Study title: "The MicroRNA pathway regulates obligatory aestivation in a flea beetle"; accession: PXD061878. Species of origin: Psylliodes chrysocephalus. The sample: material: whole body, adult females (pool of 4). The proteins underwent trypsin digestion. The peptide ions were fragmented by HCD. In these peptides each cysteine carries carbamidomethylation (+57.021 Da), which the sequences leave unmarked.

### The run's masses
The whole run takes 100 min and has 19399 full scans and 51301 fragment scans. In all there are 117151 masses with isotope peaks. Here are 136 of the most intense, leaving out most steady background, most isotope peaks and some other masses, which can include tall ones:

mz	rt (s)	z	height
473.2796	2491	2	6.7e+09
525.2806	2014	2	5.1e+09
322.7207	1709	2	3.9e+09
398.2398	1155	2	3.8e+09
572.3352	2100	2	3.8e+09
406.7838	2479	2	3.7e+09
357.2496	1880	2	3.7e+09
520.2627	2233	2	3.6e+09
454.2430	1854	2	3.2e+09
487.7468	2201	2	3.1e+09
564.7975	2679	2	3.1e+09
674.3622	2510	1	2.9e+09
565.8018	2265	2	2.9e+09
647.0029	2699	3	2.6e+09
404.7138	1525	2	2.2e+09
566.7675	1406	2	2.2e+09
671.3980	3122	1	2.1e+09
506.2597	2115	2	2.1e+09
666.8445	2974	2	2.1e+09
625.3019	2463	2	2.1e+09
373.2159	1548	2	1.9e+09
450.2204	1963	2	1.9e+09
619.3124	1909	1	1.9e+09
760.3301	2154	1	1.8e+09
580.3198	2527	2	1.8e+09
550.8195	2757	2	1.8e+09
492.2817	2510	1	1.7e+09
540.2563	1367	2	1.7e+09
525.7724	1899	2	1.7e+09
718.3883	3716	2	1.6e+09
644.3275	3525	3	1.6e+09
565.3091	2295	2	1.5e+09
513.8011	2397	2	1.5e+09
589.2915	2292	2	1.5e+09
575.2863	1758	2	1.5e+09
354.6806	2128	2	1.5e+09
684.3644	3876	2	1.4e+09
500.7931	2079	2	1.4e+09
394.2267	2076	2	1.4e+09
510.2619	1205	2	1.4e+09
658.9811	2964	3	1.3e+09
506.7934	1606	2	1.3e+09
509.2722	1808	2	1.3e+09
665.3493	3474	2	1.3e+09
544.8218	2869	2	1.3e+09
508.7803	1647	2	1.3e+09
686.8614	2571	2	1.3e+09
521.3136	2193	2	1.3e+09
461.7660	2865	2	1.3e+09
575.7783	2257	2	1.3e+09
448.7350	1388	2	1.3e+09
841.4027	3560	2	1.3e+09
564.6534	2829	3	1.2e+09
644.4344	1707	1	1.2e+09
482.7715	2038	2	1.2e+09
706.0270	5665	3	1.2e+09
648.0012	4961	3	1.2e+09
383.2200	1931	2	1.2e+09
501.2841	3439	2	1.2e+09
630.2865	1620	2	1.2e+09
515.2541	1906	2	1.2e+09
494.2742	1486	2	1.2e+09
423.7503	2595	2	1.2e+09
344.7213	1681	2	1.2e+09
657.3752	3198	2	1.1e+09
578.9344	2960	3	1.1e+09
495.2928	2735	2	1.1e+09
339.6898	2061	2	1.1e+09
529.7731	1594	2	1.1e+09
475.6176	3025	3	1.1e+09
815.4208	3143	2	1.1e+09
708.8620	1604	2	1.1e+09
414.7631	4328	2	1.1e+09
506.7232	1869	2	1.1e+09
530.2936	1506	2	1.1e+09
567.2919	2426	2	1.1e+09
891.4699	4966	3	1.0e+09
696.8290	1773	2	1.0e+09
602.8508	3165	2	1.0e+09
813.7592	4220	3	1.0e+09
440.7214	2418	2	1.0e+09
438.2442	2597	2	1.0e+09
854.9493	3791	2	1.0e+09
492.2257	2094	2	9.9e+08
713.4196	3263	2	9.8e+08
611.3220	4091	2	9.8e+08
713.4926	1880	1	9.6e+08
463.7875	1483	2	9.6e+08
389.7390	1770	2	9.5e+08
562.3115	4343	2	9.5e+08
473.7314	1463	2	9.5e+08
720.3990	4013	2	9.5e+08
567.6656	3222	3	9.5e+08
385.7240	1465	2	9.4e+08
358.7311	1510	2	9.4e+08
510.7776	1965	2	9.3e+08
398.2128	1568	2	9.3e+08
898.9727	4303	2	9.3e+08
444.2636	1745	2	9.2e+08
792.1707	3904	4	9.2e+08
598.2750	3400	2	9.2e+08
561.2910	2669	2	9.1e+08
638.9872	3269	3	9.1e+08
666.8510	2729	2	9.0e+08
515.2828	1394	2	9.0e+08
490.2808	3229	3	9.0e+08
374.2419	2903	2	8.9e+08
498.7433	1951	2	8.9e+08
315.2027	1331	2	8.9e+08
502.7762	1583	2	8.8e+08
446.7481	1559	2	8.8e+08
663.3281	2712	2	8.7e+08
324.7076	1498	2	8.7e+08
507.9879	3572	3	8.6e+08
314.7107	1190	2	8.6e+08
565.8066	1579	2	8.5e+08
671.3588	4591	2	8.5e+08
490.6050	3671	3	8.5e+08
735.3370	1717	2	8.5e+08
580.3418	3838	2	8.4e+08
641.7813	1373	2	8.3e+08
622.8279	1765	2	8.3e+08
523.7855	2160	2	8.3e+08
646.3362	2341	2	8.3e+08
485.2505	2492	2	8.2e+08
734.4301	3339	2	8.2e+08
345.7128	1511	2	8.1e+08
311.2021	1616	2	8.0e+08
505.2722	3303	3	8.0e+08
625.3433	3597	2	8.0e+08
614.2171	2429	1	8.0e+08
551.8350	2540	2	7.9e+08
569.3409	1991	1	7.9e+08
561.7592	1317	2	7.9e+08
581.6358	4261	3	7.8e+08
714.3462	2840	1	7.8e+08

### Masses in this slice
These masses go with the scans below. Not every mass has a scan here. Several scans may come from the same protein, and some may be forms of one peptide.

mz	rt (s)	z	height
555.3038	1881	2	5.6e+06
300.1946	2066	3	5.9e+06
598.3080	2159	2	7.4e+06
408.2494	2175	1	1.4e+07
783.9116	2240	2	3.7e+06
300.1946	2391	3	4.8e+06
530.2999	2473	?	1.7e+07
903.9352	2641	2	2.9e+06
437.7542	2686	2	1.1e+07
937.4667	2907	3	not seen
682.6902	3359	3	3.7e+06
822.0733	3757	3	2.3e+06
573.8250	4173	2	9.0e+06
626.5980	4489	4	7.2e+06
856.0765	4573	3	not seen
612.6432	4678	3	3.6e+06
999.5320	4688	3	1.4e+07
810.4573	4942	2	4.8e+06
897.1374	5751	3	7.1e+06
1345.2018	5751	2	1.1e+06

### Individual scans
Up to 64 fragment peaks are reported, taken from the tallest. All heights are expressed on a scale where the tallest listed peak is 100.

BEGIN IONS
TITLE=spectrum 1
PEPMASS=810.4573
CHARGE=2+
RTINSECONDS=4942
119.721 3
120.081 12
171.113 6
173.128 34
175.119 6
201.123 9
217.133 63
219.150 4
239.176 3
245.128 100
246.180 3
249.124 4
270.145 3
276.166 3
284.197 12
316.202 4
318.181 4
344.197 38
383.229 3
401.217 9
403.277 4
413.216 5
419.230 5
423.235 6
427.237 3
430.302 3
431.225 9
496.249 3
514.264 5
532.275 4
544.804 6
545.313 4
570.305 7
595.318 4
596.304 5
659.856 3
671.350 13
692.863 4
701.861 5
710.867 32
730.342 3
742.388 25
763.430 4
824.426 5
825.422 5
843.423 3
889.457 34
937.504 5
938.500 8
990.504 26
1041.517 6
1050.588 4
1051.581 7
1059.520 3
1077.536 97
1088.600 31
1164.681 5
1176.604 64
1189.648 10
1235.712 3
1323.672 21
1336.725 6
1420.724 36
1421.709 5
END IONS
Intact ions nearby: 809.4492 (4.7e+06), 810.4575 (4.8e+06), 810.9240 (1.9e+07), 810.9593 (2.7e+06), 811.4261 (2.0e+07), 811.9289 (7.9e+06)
Sequence: IGLFTPDLAFDAIVK (very likely)
Protein: a variant or close relative of Dynamin (PSYICH_LOCUS11145, A0A9P0D2L6)
Annotated peaks:
* 120.081 = imm(F)
* 171.113 = b2
* 246.180 = y2
* 284.197 = b3
* 430.302 = y4
* 544.804 = y10++
* 595.318 = y11++
* 659.856 = y12-H2O++
* 763.430 = y7
* 1088.600 = y10
* 1189.648 = y11
* 1336.725 = y12

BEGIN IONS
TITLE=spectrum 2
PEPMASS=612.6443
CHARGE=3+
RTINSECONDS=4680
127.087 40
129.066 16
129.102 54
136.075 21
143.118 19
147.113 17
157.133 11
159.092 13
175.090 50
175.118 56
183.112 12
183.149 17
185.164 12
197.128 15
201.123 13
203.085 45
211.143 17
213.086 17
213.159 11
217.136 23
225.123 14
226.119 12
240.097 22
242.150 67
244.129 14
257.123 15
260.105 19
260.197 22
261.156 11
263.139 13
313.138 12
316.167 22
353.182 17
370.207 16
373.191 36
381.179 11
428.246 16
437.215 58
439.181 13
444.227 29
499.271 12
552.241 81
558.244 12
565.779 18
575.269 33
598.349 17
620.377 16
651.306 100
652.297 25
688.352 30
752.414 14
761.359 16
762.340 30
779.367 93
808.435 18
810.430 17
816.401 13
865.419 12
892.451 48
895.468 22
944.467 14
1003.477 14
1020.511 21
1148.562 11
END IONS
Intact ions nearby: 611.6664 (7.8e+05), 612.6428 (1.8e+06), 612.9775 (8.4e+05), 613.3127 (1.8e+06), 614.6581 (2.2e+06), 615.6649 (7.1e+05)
Sequence: AMLQMIQQLQVDFDR (near certain)
Protein: Dynamin (PSYICH_LOCUS11145, A0A9P0D2L6)
Annotated peaks:
* 175.090 = a2
* 175.118 = y1
* 203.085 = b2
* 242.150 = internal LQ
* 257.123 = internal QQ
* 260.105 = internal QM
* 316.167 = b3
* 370.207 = internal IQQ
* 373.191 = internal MLQ
* 381.179 = y6-H2O++
* 437.215 = y3
* 444.227 = b4
* 552.241 = y4
* 558.244 = b5-NH3
* 565.779 = y9-H2O++
* 575.269 = b5
* 651.306 = y5
* 688.352 = b6
* 761.359 = y6-H2O
* 762.340 = y6-NH3
* 779.367 = y6
* 816.401 = b7
* 892.451 = y7
* 944.467 = b8
* 1003.477 = y8-NH3
* 1020.511 = y8
* 1148.562 = y9

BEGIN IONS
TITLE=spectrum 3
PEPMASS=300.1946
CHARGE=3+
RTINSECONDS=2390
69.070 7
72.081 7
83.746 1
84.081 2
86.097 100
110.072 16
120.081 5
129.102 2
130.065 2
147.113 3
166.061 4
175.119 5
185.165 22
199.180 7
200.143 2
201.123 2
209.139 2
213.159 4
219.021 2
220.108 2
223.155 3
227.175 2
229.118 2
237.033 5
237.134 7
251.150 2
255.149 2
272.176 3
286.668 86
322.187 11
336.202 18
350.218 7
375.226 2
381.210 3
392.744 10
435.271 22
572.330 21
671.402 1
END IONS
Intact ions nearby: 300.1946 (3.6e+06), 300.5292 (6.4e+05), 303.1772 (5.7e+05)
Sequence: KVVHFIR (likely)
Protein: Activating signal cointegrator 1 complex subunit 3 (PSYICH_LOCUS2356, A0A9P0CKK8), if the peptide is right
Annotated peaks:
* 72.081 = imm(V)
* 84.081 = imm(K-NH3)
* 86.097 = imm(L/I)
* 110.072 = imm(H)
* 120.081 = imm(F)
* 175.119 = y1
* 209.139 = internal VH-CO
* 237.134 = internal VH
* 286.668 = y4++
* 336.202 = y5++
* 435.271 = y3
* 572.330 = y4
* 671.402 = y5

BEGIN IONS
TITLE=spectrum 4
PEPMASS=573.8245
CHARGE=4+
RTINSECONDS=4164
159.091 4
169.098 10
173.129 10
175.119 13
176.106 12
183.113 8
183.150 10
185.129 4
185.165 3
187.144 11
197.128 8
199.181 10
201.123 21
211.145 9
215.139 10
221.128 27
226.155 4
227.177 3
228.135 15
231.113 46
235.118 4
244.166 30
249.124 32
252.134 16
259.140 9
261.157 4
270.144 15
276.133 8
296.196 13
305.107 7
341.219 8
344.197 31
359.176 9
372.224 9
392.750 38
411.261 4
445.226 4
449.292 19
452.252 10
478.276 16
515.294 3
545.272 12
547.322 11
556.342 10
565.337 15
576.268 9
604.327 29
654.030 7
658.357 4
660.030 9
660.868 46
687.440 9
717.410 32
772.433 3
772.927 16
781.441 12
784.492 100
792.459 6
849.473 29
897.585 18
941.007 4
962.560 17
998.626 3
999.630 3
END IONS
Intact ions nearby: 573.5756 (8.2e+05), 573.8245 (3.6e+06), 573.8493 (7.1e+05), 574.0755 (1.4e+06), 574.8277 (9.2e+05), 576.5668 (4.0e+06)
Sequence: VTIPATFQIINMLGWKPHPK selected as M+1 (near certain)
Protein: Arginine-hydroxylase NDUFAF5, mitochondrial (PSYICH_LOCUS14693, A0A9P0GI34)
Annotated peaks:
* 159.091 = imm(W)
* 173.129 = a2
* 183.113 = b2-H2O
* 201.123 = b2
* 226.155 = y2-H2O
* 244.166 = y2
* 252.134 = internal PAT-H2O
* 270.144 = internal PAT
* 296.196 = b3-H2O
* 341.219 = internal IIN
* 359.176 = internal INM
* 411.261 = b4
* 478.276 = y4
* 545.272 = internal PATFQ
* 565.337 = b6-H2O
* 604.327 = y10++
* 658.357 = internal PATFQI
* 660.030 = y17+++
* 660.868 = y11++
* 717.410 = y12++
* 772.927 = y13-NH3++
* 781.441 = y13++
* 792.459 = y6
* 849.473 = y7
* 941.007 = y16++
* 962.560 = y8

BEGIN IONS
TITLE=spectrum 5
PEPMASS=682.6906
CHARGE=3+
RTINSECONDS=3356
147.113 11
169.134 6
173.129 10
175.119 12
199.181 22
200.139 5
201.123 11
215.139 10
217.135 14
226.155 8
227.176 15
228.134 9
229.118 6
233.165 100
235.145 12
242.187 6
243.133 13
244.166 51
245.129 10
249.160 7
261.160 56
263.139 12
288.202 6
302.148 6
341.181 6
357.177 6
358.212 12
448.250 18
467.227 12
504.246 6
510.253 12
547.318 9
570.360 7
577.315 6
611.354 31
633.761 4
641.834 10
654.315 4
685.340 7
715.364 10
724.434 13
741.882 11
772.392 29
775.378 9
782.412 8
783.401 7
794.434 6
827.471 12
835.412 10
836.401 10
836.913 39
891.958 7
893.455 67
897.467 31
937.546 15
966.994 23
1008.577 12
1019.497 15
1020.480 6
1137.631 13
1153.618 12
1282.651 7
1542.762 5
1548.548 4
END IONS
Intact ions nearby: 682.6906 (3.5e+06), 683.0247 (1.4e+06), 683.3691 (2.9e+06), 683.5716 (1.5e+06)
Sequence: IFIENFEGAKPDDVLNPK (near certain)
Protein: Tyrosine--tRNA ligase (PSYICH_LOCUS5367, A0A9P0CUH9)
Annotated peaks:
* 147.113 = y1
* 200.139 = internal AK
* 215.139 = internal IE-CO
* 226.155 = y2-H2O
* 228.134 = internal LN
* 233.165 = a2
* 243.133 = internal IE
* 244.166 = y2
* 261.160 = b2
* 341.181 = y3-NH3
* 357.177 = internal IEN
* 358.212 = y3
* 504.246 = internal FIEN
* 570.360 = y5
* 577.315 = y11++
* 641.834 = y12++
* 715.364 = y13++
* 772.392 = y14++
* 782.412 = y7-H2O
* 836.913 = y15++
* 897.467 = y8
* 966.994 = y17++
* 1153.618 = y11
* 1282.651 = y12

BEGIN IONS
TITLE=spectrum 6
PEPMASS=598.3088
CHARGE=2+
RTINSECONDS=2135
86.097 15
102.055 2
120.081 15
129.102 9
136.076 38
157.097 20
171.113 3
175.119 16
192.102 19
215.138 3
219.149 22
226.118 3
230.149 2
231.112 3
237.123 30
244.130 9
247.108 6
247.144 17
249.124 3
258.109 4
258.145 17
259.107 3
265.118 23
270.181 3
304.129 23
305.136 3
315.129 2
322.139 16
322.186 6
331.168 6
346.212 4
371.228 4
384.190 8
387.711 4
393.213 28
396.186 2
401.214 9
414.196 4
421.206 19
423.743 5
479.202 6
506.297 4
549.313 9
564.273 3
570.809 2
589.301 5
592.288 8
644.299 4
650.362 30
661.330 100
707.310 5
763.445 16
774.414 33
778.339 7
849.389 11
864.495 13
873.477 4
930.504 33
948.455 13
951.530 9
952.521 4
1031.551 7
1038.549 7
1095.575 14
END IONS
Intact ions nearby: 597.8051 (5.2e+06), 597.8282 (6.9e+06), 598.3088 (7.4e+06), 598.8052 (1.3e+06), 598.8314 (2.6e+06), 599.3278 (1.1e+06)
Sequence: FVVAADIGCSR selected as M+1 (very likely)
Protein: Arginine-hydroxylase NDUFAF5, mitochondrial (PSYICH_LOCUS14693, A0A9P0GI34)
Annotated peaks:
* 86.097 = imm(L/I)
* 120.081 = imm(F)
* 175.119 = y1
* 219.149 = a2
* 247.144 = b2
* 346.212 = b3
* 479.202 = y4
* 592.288 = y5
* 707.310 = y6
* 778.339 = y7
* 849.389 = y8
* 948.455 = y9

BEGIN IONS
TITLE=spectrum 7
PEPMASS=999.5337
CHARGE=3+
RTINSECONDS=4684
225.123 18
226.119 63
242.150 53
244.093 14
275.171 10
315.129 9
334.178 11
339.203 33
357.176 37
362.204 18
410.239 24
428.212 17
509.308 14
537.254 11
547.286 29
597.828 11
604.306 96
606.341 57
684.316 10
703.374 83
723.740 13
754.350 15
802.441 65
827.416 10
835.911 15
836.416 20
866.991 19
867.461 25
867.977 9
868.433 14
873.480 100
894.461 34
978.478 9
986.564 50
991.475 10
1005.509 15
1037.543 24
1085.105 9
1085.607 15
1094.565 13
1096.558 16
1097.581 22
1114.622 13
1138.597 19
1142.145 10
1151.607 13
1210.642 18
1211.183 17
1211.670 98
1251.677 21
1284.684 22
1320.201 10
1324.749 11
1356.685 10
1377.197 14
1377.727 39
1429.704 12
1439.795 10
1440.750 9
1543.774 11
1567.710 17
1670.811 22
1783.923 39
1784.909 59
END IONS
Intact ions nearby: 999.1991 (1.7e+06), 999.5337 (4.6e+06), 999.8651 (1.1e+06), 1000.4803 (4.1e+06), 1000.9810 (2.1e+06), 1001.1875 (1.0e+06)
Sequence: LQDAFTQLGVHMTLDLPQIAVVGGQSAGK selected as M+2 (near certain)
Protein: Dynamin (PSYICH_LOCUS11145, A0A9P0D2L6)
Annotated peaks:
* 225.123 = b2-NH3
* 226.119 = internal PQ
* 242.150 = b2
* 244.093 = internal QD
* 275.171 = y3
* 315.129 = internal QDA
* 339.203 = internal LPQ
* 357.176 = b3
* 362.204 = y4
* 410.239 = internal PQIA
* 428.212 = b4
* 509.308 = internal PQIAV
* 547.286 = y6
* 597.828 = y13-NH3++
* 604.306 = y7
* 606.341 = y13++
* 703.374 = y8
* 802.441 = y9
* 835.911 = b15++
* 836.416 = b15++ iso1
* 873.480 = y10
* 986.564 = y11
* 1097.581 = y12-NH3
* 1114.622 = y12
* 1151.607 = y23-NH3++
* 1210.642 = b11
* 1211.670 = y13
* 1324.749 = y14
* 1377.197 = y27++
* 1439.795 = y15
* 1670.811 = b15
* 1783.923 = b16

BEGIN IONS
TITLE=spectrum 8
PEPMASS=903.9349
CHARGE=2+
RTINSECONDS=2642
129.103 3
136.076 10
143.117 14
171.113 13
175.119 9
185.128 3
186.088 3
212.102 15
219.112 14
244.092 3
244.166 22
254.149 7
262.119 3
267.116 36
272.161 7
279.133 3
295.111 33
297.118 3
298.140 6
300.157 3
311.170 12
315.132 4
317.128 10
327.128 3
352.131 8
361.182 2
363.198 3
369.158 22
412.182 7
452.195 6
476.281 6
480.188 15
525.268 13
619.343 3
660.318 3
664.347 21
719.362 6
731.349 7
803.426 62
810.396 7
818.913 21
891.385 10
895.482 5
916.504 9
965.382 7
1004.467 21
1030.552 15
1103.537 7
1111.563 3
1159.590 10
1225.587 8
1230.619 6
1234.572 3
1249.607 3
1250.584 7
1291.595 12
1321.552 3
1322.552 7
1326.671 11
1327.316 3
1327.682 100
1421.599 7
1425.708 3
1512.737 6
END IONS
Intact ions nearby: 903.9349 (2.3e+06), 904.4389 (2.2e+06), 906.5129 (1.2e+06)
Sequence: GIESQGMVLCASVDDPK selected as M+1 (very likely)
Protein: Tyrosine--tRNA ligase (PSYICH_LOCUS5367, A0A9P0CUH9)
Annotated peaks:
* 129.103 = y1-H2O
* 143.117 = a2
* 171.113 = b2
* 244.166 = y2
* 272.161 = a3
* 300.157 = b3
* 660.318 = y6
* 731.349 = y7
* 891.385 = y8
* 1004.467 = y9
* 1103.537 = y10
* 1234.572 = y11
* 1291.595 = y12

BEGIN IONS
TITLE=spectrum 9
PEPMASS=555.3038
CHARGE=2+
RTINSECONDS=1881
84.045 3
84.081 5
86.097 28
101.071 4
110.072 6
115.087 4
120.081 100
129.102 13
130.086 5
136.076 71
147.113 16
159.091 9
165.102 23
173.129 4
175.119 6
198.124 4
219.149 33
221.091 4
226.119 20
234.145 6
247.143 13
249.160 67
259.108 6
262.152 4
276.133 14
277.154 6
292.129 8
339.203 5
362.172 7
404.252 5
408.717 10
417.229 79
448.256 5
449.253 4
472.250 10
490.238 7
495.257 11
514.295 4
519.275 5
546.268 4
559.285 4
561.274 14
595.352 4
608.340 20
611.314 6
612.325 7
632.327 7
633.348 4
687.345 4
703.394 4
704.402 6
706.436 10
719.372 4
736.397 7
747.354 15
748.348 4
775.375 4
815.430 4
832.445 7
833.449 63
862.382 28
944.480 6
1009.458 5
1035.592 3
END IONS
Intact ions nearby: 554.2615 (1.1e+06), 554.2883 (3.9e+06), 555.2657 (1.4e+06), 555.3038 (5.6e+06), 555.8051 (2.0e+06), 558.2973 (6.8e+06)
Sequence: YLPQLGYQK (near certain)
Protein: Tyrosine--tRNA ligase (PSYICH_LOCUS5367, A0A9P0CUH9)
Annotated peaks:
* 84.045 = imm(Q-NH3)
* 84.081 = imm(K-NH3)
* 86.097 = imm(L/I)
* 101.071 = imm(Q)
* 129.102 = y1-H2O
* 130.086 = y1-NH3
* 136.076 = imm(Y)
* 147.113 = y1
* 198.124 = internal PQ-CO
* 221.091 = internal GY
* 226.119 = internal PQ
* 249.160 = a2
* 277.154 = b2
* 292.129 = internal YQ
* 339.203 = internal LPQ
* 408.717 = y7-NH3++
* 417.229 = y7++
* 495.257 = y4
* 559.285 = internal PQLGY
* 608.340 = y5
* 687.345 = internal PQLGYQ
* 719.372 = y6-NH3
* 736.397 = y6
* 833.449 = y7

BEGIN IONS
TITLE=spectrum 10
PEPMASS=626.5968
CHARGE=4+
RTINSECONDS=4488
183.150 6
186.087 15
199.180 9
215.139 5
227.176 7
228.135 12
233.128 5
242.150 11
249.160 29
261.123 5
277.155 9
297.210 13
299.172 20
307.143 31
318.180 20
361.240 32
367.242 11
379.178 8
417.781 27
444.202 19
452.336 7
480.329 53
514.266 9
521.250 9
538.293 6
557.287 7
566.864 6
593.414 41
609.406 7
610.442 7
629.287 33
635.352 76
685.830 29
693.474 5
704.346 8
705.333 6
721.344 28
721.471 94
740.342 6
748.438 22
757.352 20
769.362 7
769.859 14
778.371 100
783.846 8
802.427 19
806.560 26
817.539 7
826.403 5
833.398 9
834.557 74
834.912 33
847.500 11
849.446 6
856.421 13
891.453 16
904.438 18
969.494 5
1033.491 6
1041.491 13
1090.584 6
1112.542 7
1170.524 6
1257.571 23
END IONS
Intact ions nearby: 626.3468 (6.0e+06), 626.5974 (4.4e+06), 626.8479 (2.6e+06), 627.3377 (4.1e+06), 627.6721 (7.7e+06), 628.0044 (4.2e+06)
Sequence: RPLILQLINAISEHAEFLHCK selected as M+1 (near certain)
Protein: Dynamin (PSYICH_LOCUS11145, A0A9P0D2L6)
Annotated peaks:
* 186.087 = internal NA
* 199.180 = internal LI-CO
* 227.176 = internal LI
* 228.135 = internal IN
* 242.150 = internal LQ
* 297.210 = b5++
* 299.172 = internal INA
* 307.143 = y2
* 361.240 = b6++
* 367.242 = b3
* 417.781 = b7++
* 444.202 = y3
* 452.336 = a4
* 480.329 = b4
* 521.250 = y8++
* 557.287 = y4
* 566.864 = b10++
* 593.414 = b5
* 629.287 = y10++
* 685.830 = y11++
* 693.474 = a6
* 721.344 = y12++
* 721.471 = b6
* 769.362 = y13-H2O++
* 769.859 = y13-NH3++
* 778.371 = y13++
* 806.560 = a7
* 826.403 = y14-NH3++
* 833.398 = y6
* 834.557 = b7
* 834.912 = y14++
* 891.453 = y15++
* 904.438 = y7
* 1041.491 = y8
* 1257.571 = y10

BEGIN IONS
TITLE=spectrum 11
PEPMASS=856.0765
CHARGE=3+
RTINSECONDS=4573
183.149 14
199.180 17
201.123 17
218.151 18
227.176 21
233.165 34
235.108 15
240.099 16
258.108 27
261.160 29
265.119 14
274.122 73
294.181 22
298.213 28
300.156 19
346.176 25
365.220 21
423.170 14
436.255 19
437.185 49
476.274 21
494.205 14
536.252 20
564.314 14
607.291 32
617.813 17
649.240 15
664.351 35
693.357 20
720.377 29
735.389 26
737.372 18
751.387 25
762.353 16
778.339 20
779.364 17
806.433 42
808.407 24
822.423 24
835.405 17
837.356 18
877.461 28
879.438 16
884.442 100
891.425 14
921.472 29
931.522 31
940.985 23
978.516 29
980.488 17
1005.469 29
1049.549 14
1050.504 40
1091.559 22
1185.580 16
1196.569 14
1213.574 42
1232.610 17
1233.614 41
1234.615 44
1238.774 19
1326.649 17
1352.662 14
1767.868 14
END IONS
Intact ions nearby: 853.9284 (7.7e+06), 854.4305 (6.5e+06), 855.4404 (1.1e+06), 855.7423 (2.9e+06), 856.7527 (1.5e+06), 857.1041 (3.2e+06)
Sequence: KQEYGGDLNFSLYEDLEQAFAK selected as M+1 (near certain)
Protein: Tyrosine--tRNA ligase (PSYICH_LOCUS5367, A0A9P0CUH9)
Annotated peaks:
* 201.123 = y2-NH3
* 218.151 = y2
* 365.220 = y3
* 436.255 = y4
* 564.314 = y5
* 607.291 = y10++
* 693.357 = y6
* 778.339 = b7
* 806.433 = y7
* 891.425 = b8
* 921.472 = y8
* 980.488 = y17++
* 1005.469 = b9
* 1050.504 = y9
* 1196.569 = y10-NH3
* 1213.574 = y10
* 1326.649 = y11
* 1352.662 = b12

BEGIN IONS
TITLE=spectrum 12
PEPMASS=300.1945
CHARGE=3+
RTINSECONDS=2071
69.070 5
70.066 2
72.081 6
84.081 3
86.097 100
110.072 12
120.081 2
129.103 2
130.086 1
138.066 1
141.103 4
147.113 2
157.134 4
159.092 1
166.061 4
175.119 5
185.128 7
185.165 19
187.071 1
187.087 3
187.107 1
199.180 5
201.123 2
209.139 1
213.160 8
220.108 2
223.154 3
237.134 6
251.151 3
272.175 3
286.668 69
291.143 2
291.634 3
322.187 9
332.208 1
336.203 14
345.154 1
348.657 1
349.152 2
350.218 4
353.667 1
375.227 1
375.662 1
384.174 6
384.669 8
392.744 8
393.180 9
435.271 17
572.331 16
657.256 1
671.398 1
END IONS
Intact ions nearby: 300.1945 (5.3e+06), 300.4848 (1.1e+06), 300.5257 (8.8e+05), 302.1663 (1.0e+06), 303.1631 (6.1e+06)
Sequence: KVVHFIR (likely)
Protein: Activating signal cointegrator 1 complex subunit 3 (PSYICH_LOCUS2356, A0A9P0CKK8), if the peptide is right
Annotated peaks:
* 72.081 = imm(V)
* 84.081 = imm(K-NH3)
* 86.097 = imm(L/I)
* 110.072 = imm(H)
* 120.081 = imm(F)
* 175.119 = y1
* 209.139 = internal VH-CO
* 237.134 = internal VH
* 286.668 = y4++
* 336.203 = y5++
* 435.271 = y3
* 572.331 = y4
* 671.398 = y5

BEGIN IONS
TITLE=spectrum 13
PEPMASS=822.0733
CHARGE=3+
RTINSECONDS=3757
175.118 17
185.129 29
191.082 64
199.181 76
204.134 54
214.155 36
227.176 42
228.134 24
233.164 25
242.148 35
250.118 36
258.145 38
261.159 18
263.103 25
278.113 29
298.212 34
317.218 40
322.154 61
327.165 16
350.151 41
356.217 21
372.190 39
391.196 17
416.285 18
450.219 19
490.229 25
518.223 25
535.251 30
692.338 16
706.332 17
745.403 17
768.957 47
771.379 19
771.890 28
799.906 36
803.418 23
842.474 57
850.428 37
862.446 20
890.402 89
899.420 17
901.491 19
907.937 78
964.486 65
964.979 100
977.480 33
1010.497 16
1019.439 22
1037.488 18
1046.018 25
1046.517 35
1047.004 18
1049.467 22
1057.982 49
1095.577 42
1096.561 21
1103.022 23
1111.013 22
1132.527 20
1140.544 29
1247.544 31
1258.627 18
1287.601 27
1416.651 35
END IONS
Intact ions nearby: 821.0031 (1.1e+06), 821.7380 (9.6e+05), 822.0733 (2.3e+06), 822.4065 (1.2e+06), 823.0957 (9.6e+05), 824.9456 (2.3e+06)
Sequence: SGINYIDTGPWYGHGVAEEVLGK selected as M+2 (near certain)
Protein: NADP-dependent oxidoreductase domain-containing protein (PSYICH_LOCUS2360, A0A9P0CJN7)
Annotated peaks:
* 204.134 = y2
* 228.134 = internal GVA
* 258.145 = b3
* 317.218 = y3
* 372.190 = b4
* 391.196 = internal INY
* 416.285 = y4
* 518.223 = b5-NH3
* 535.251 = b5
* 745.403 = y7
* 771.379 = y14++
* 799.906 = y15++
* 850.428 = y16++
* 899.420 = y17-NH3++
* 901.491 = y9
* 907.937 = y17++
* 964.486 = y18++
* 964.979 = y18++ iso1
* 1037.488 = y19-NH3++
* 1046.018 = y19++
* 1046.517 = y19++ iso1
* 1095.577 = y11
* 1103.022 = y20++
* 1258.627 = y12

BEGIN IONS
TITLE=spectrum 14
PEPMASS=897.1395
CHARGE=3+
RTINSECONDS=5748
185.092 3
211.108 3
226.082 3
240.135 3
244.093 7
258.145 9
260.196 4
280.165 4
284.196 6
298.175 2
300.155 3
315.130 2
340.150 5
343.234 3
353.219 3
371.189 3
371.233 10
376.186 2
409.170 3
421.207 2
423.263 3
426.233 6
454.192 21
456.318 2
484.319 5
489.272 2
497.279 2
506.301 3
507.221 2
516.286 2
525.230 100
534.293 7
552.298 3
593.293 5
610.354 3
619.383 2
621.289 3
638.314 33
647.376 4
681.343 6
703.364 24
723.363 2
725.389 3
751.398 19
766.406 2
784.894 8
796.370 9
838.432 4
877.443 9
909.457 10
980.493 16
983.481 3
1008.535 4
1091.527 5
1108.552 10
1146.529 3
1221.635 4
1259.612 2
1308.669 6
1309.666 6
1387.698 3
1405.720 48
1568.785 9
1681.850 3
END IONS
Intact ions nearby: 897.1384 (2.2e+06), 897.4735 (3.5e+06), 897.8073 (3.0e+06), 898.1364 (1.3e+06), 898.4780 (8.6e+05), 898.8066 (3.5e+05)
Sequence: [-17.0265]-QVENALLSGLLYPSLQALDEEYLK (near certain)
Protein: Tyrosine--tRNA ligase (PSYICH_LOCUS5367, A0A9P0CUH9)
Annotated peaks:
* 185.092 = internal PS
* 211.108 = b2
* 226.082 = internal EN-H2O
* 240.135 = internal LSG-H2O
* 244.093 = internal EN
* 258.145 = internal LSG
* 260.196 = y2
* 280.165 = internal PSL-H2O
* 284.196 = internal GLL
* 298.175 = internal PSL
* 300.155 = internal ALD
* 315.130 = internal ENA
* 340.150 = b3
* 423.263 = y3
* 426.233 = internal PSLQ
* 454.192 = b4
* 507.221 = b5-H2O
* 525.230 = b5
* 534.293 = y4-H2O
* 552.298 = y4
* 610.354 = internal PSLQAL
* 621.289 = b6-NH3
* 638.314 = b6
* 681.343 = y5
* 703.364 = y12++
* 751.398 = b7
* 784.894 = y13++
* 796.370 = y6
* 838.432 = b8
* 877.443 = b9-H2O
* 909.457 = y7
* 980.493 = y8
* 1008.535 = b10
* 1091.527 = y9-NH3
* 1108.552 = y9
* 1221.635 = y10
* 1308.669 = y11
* 1309.666 = y11 iso1
* 1387.698 = y12-H2O
* 1405.720 = y12
* 1568.785 = y13

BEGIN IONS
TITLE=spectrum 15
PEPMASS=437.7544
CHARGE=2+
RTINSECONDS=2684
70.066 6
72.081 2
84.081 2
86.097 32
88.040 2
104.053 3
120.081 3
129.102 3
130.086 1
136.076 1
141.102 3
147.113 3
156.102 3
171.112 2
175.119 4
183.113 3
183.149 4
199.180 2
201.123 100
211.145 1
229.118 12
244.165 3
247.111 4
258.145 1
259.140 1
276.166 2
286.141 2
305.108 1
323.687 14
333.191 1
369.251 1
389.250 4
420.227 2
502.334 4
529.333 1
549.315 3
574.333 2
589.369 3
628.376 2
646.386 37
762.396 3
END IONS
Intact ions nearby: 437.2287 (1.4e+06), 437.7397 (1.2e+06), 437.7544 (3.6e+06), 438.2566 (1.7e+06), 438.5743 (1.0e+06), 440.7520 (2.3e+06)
Sequence: DIGSLLTR (near certain)
Protein: Arginine-hydroxylase NDUFAF5, mitochondrial (PSYICH_LOCUS14693, A0A9P0GI34)
Annotated peaks:
* 86.097 = imm(L/I)
* 88.040 = a1
* 171.112 = internal IG
* 175.119 = y1
* 201.123 = a2
* 229.118 = b2
* 258.145 = a3
* 259.140 = y2-NH3
* 276.166 = y2
* 286.141 = b3
* 389.250 = y3
* 502.334 = y4
* 589.369 = y5
* 628.376 = y6-H2O
* 646.386 = y6

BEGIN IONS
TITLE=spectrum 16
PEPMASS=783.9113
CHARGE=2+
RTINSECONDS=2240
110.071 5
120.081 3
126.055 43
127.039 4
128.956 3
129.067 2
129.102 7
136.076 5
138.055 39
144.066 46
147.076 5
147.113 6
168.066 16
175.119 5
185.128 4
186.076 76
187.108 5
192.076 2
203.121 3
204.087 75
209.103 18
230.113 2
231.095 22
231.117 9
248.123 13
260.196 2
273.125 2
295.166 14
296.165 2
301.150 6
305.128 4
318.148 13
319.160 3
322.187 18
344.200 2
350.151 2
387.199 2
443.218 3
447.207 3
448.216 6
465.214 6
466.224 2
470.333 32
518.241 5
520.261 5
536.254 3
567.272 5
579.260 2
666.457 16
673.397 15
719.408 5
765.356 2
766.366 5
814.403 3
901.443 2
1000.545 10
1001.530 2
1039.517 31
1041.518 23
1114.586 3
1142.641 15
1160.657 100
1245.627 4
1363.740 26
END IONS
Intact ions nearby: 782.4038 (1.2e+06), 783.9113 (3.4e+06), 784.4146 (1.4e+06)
Sequence: AHLMNPMVPGLTGTK (very likely)
Protein: Tyrosine--tRNA ligase (PSYICH_LOCUS5367, A0A9P0CUH9)
Annotated peaks:
* 110.071 = imm(H)
* 129.102 = y1-H2O
* 147.113 = y1
* 209.103 = b2
* 322.187 = b3
* 567.272 = b5
* 673.397 = y7
* 1000.545 = y10
* 1114.586 = y11
* 1245.627 = y12

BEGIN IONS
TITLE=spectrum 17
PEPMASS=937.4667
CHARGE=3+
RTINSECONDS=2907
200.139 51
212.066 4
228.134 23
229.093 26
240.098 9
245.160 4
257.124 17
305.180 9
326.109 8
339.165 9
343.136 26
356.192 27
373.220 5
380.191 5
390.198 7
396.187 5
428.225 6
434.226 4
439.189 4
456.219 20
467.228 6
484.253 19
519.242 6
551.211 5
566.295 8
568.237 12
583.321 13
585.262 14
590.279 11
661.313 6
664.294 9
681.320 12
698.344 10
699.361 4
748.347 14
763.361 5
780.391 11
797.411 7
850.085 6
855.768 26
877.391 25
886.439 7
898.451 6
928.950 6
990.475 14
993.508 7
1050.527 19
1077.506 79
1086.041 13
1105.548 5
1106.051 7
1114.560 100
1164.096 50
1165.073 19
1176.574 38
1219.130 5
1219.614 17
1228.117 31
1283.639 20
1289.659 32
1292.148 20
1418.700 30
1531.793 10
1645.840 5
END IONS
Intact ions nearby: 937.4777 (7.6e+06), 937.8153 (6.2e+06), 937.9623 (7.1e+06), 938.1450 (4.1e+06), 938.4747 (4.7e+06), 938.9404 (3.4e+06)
Sequence: none found

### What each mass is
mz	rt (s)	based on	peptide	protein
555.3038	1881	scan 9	YLPQLGYQK	Tyrosine--tRNA ligase (A0A9P0CUH9)
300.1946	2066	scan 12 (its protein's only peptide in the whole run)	KVVHFIR (uncertain)	Activating signal cointegrator 1 complex subunit 3 (A0A9P0CKK8), if the peptide is right (rests on one peptide)
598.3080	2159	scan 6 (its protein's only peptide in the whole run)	FVVAADIGCSR selected as M+1	Arginine-hydroxylase NDUFAF5, mitochondrial (A0A9P0GI34) (rests on one peptide)
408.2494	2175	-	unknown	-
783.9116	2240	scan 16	AHLMNPMVPGLTGTK	Tyrosine--tRNA ligase (A0A9P0CUH9)
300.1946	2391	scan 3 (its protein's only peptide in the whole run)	KVVHFIR (uncertain)	Activating signal cointegrator 1 complex subunit 3 (A0A9P0CKK8), if the peptide is right (rests on one peptide)
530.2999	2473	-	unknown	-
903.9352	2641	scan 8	GIESQGMVLCASVDDPK selected as M+1	Tyrosine--tRNA ligase (A0A9P0CUH9)
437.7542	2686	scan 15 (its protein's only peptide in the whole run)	DIGSLLTR	Arginine-hydroxylase NDUFAF5, mitochondrial (A0A9P0GI34) (rests on one peptide)
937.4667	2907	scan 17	unknown	-
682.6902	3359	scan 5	IFIENFEGAKPDDVLNPK	Tyrosine--tRNA ligase (A0A9P0CUH9)
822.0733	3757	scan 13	SGINYIDTGPWYGHGVAEEVLGK selected as M+2	NADP-dependent oxidoreductase domain-containing protein (A0A9P0CJN7)
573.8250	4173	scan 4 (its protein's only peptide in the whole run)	VTIPATFQIINMLGWKPHPK selected as M+1	Arginine-hydroxylase NDUFAF5, mitochondrial (A0A9P0GI34) (rests on one peptide)
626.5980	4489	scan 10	RPLILQLINAISEHAEFLHCK selected as M+1	Dynamin (A0A9P0D2L6)
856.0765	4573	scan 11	KQEYGGDLNFSLYEDLEQAFAK selected as M+1	Tyrosine--tRNA ligase (A0A9P0CUH9)
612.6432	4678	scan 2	AMLQMIQQLQVDFDR	Dynamin (A0A9P0D2L6)
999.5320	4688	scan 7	LQDAFTQLGVHMTLDLPQIAVVGGQSAGK selected as M+2	Dynamin (A0A9P0D2L6)
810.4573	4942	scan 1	IGLFTPDLAFDAIVK	a variant or close relative of Dynamin (A0A9P0D2L6)
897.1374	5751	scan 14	[-17.0265]-QVENALLSGLLYPSLQALDEEYLK	Tyrosine--tRNA ligase (A0A9P0CUH9)
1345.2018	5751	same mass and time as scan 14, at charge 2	[-17.0265]-QVENALLSGLLYPSLQALDEEYLK	Tyrosine--tRNA ligase (A0A9P0CUH9)

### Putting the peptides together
- Scans 1, 2, 7 and 10: 4 peptides of Dynamin (PSYICH_LOCUS11145, A0A9P0D2L6) or of its close relatives.
- Scans 4, 6 and 15: 3 peptides of Arginine-hydroxylase NDUFAF5, mitochondrial (PSYICH_LOCUS14693, A0A9P0GI34). These scans cover residues 90-100, 225-232 and 301-320 of its 358 residues.
- Scans 5, 8, 9, 11, 14 and 16: 6 peptides of Tyrosine--tRNA ligase (PSYICH_LOCUS5367, A0A9P0CUH9). These scans cover residues 157-180, 200-208, 210-224, 285-306, 435-451 and 468-485 of its 530 residues.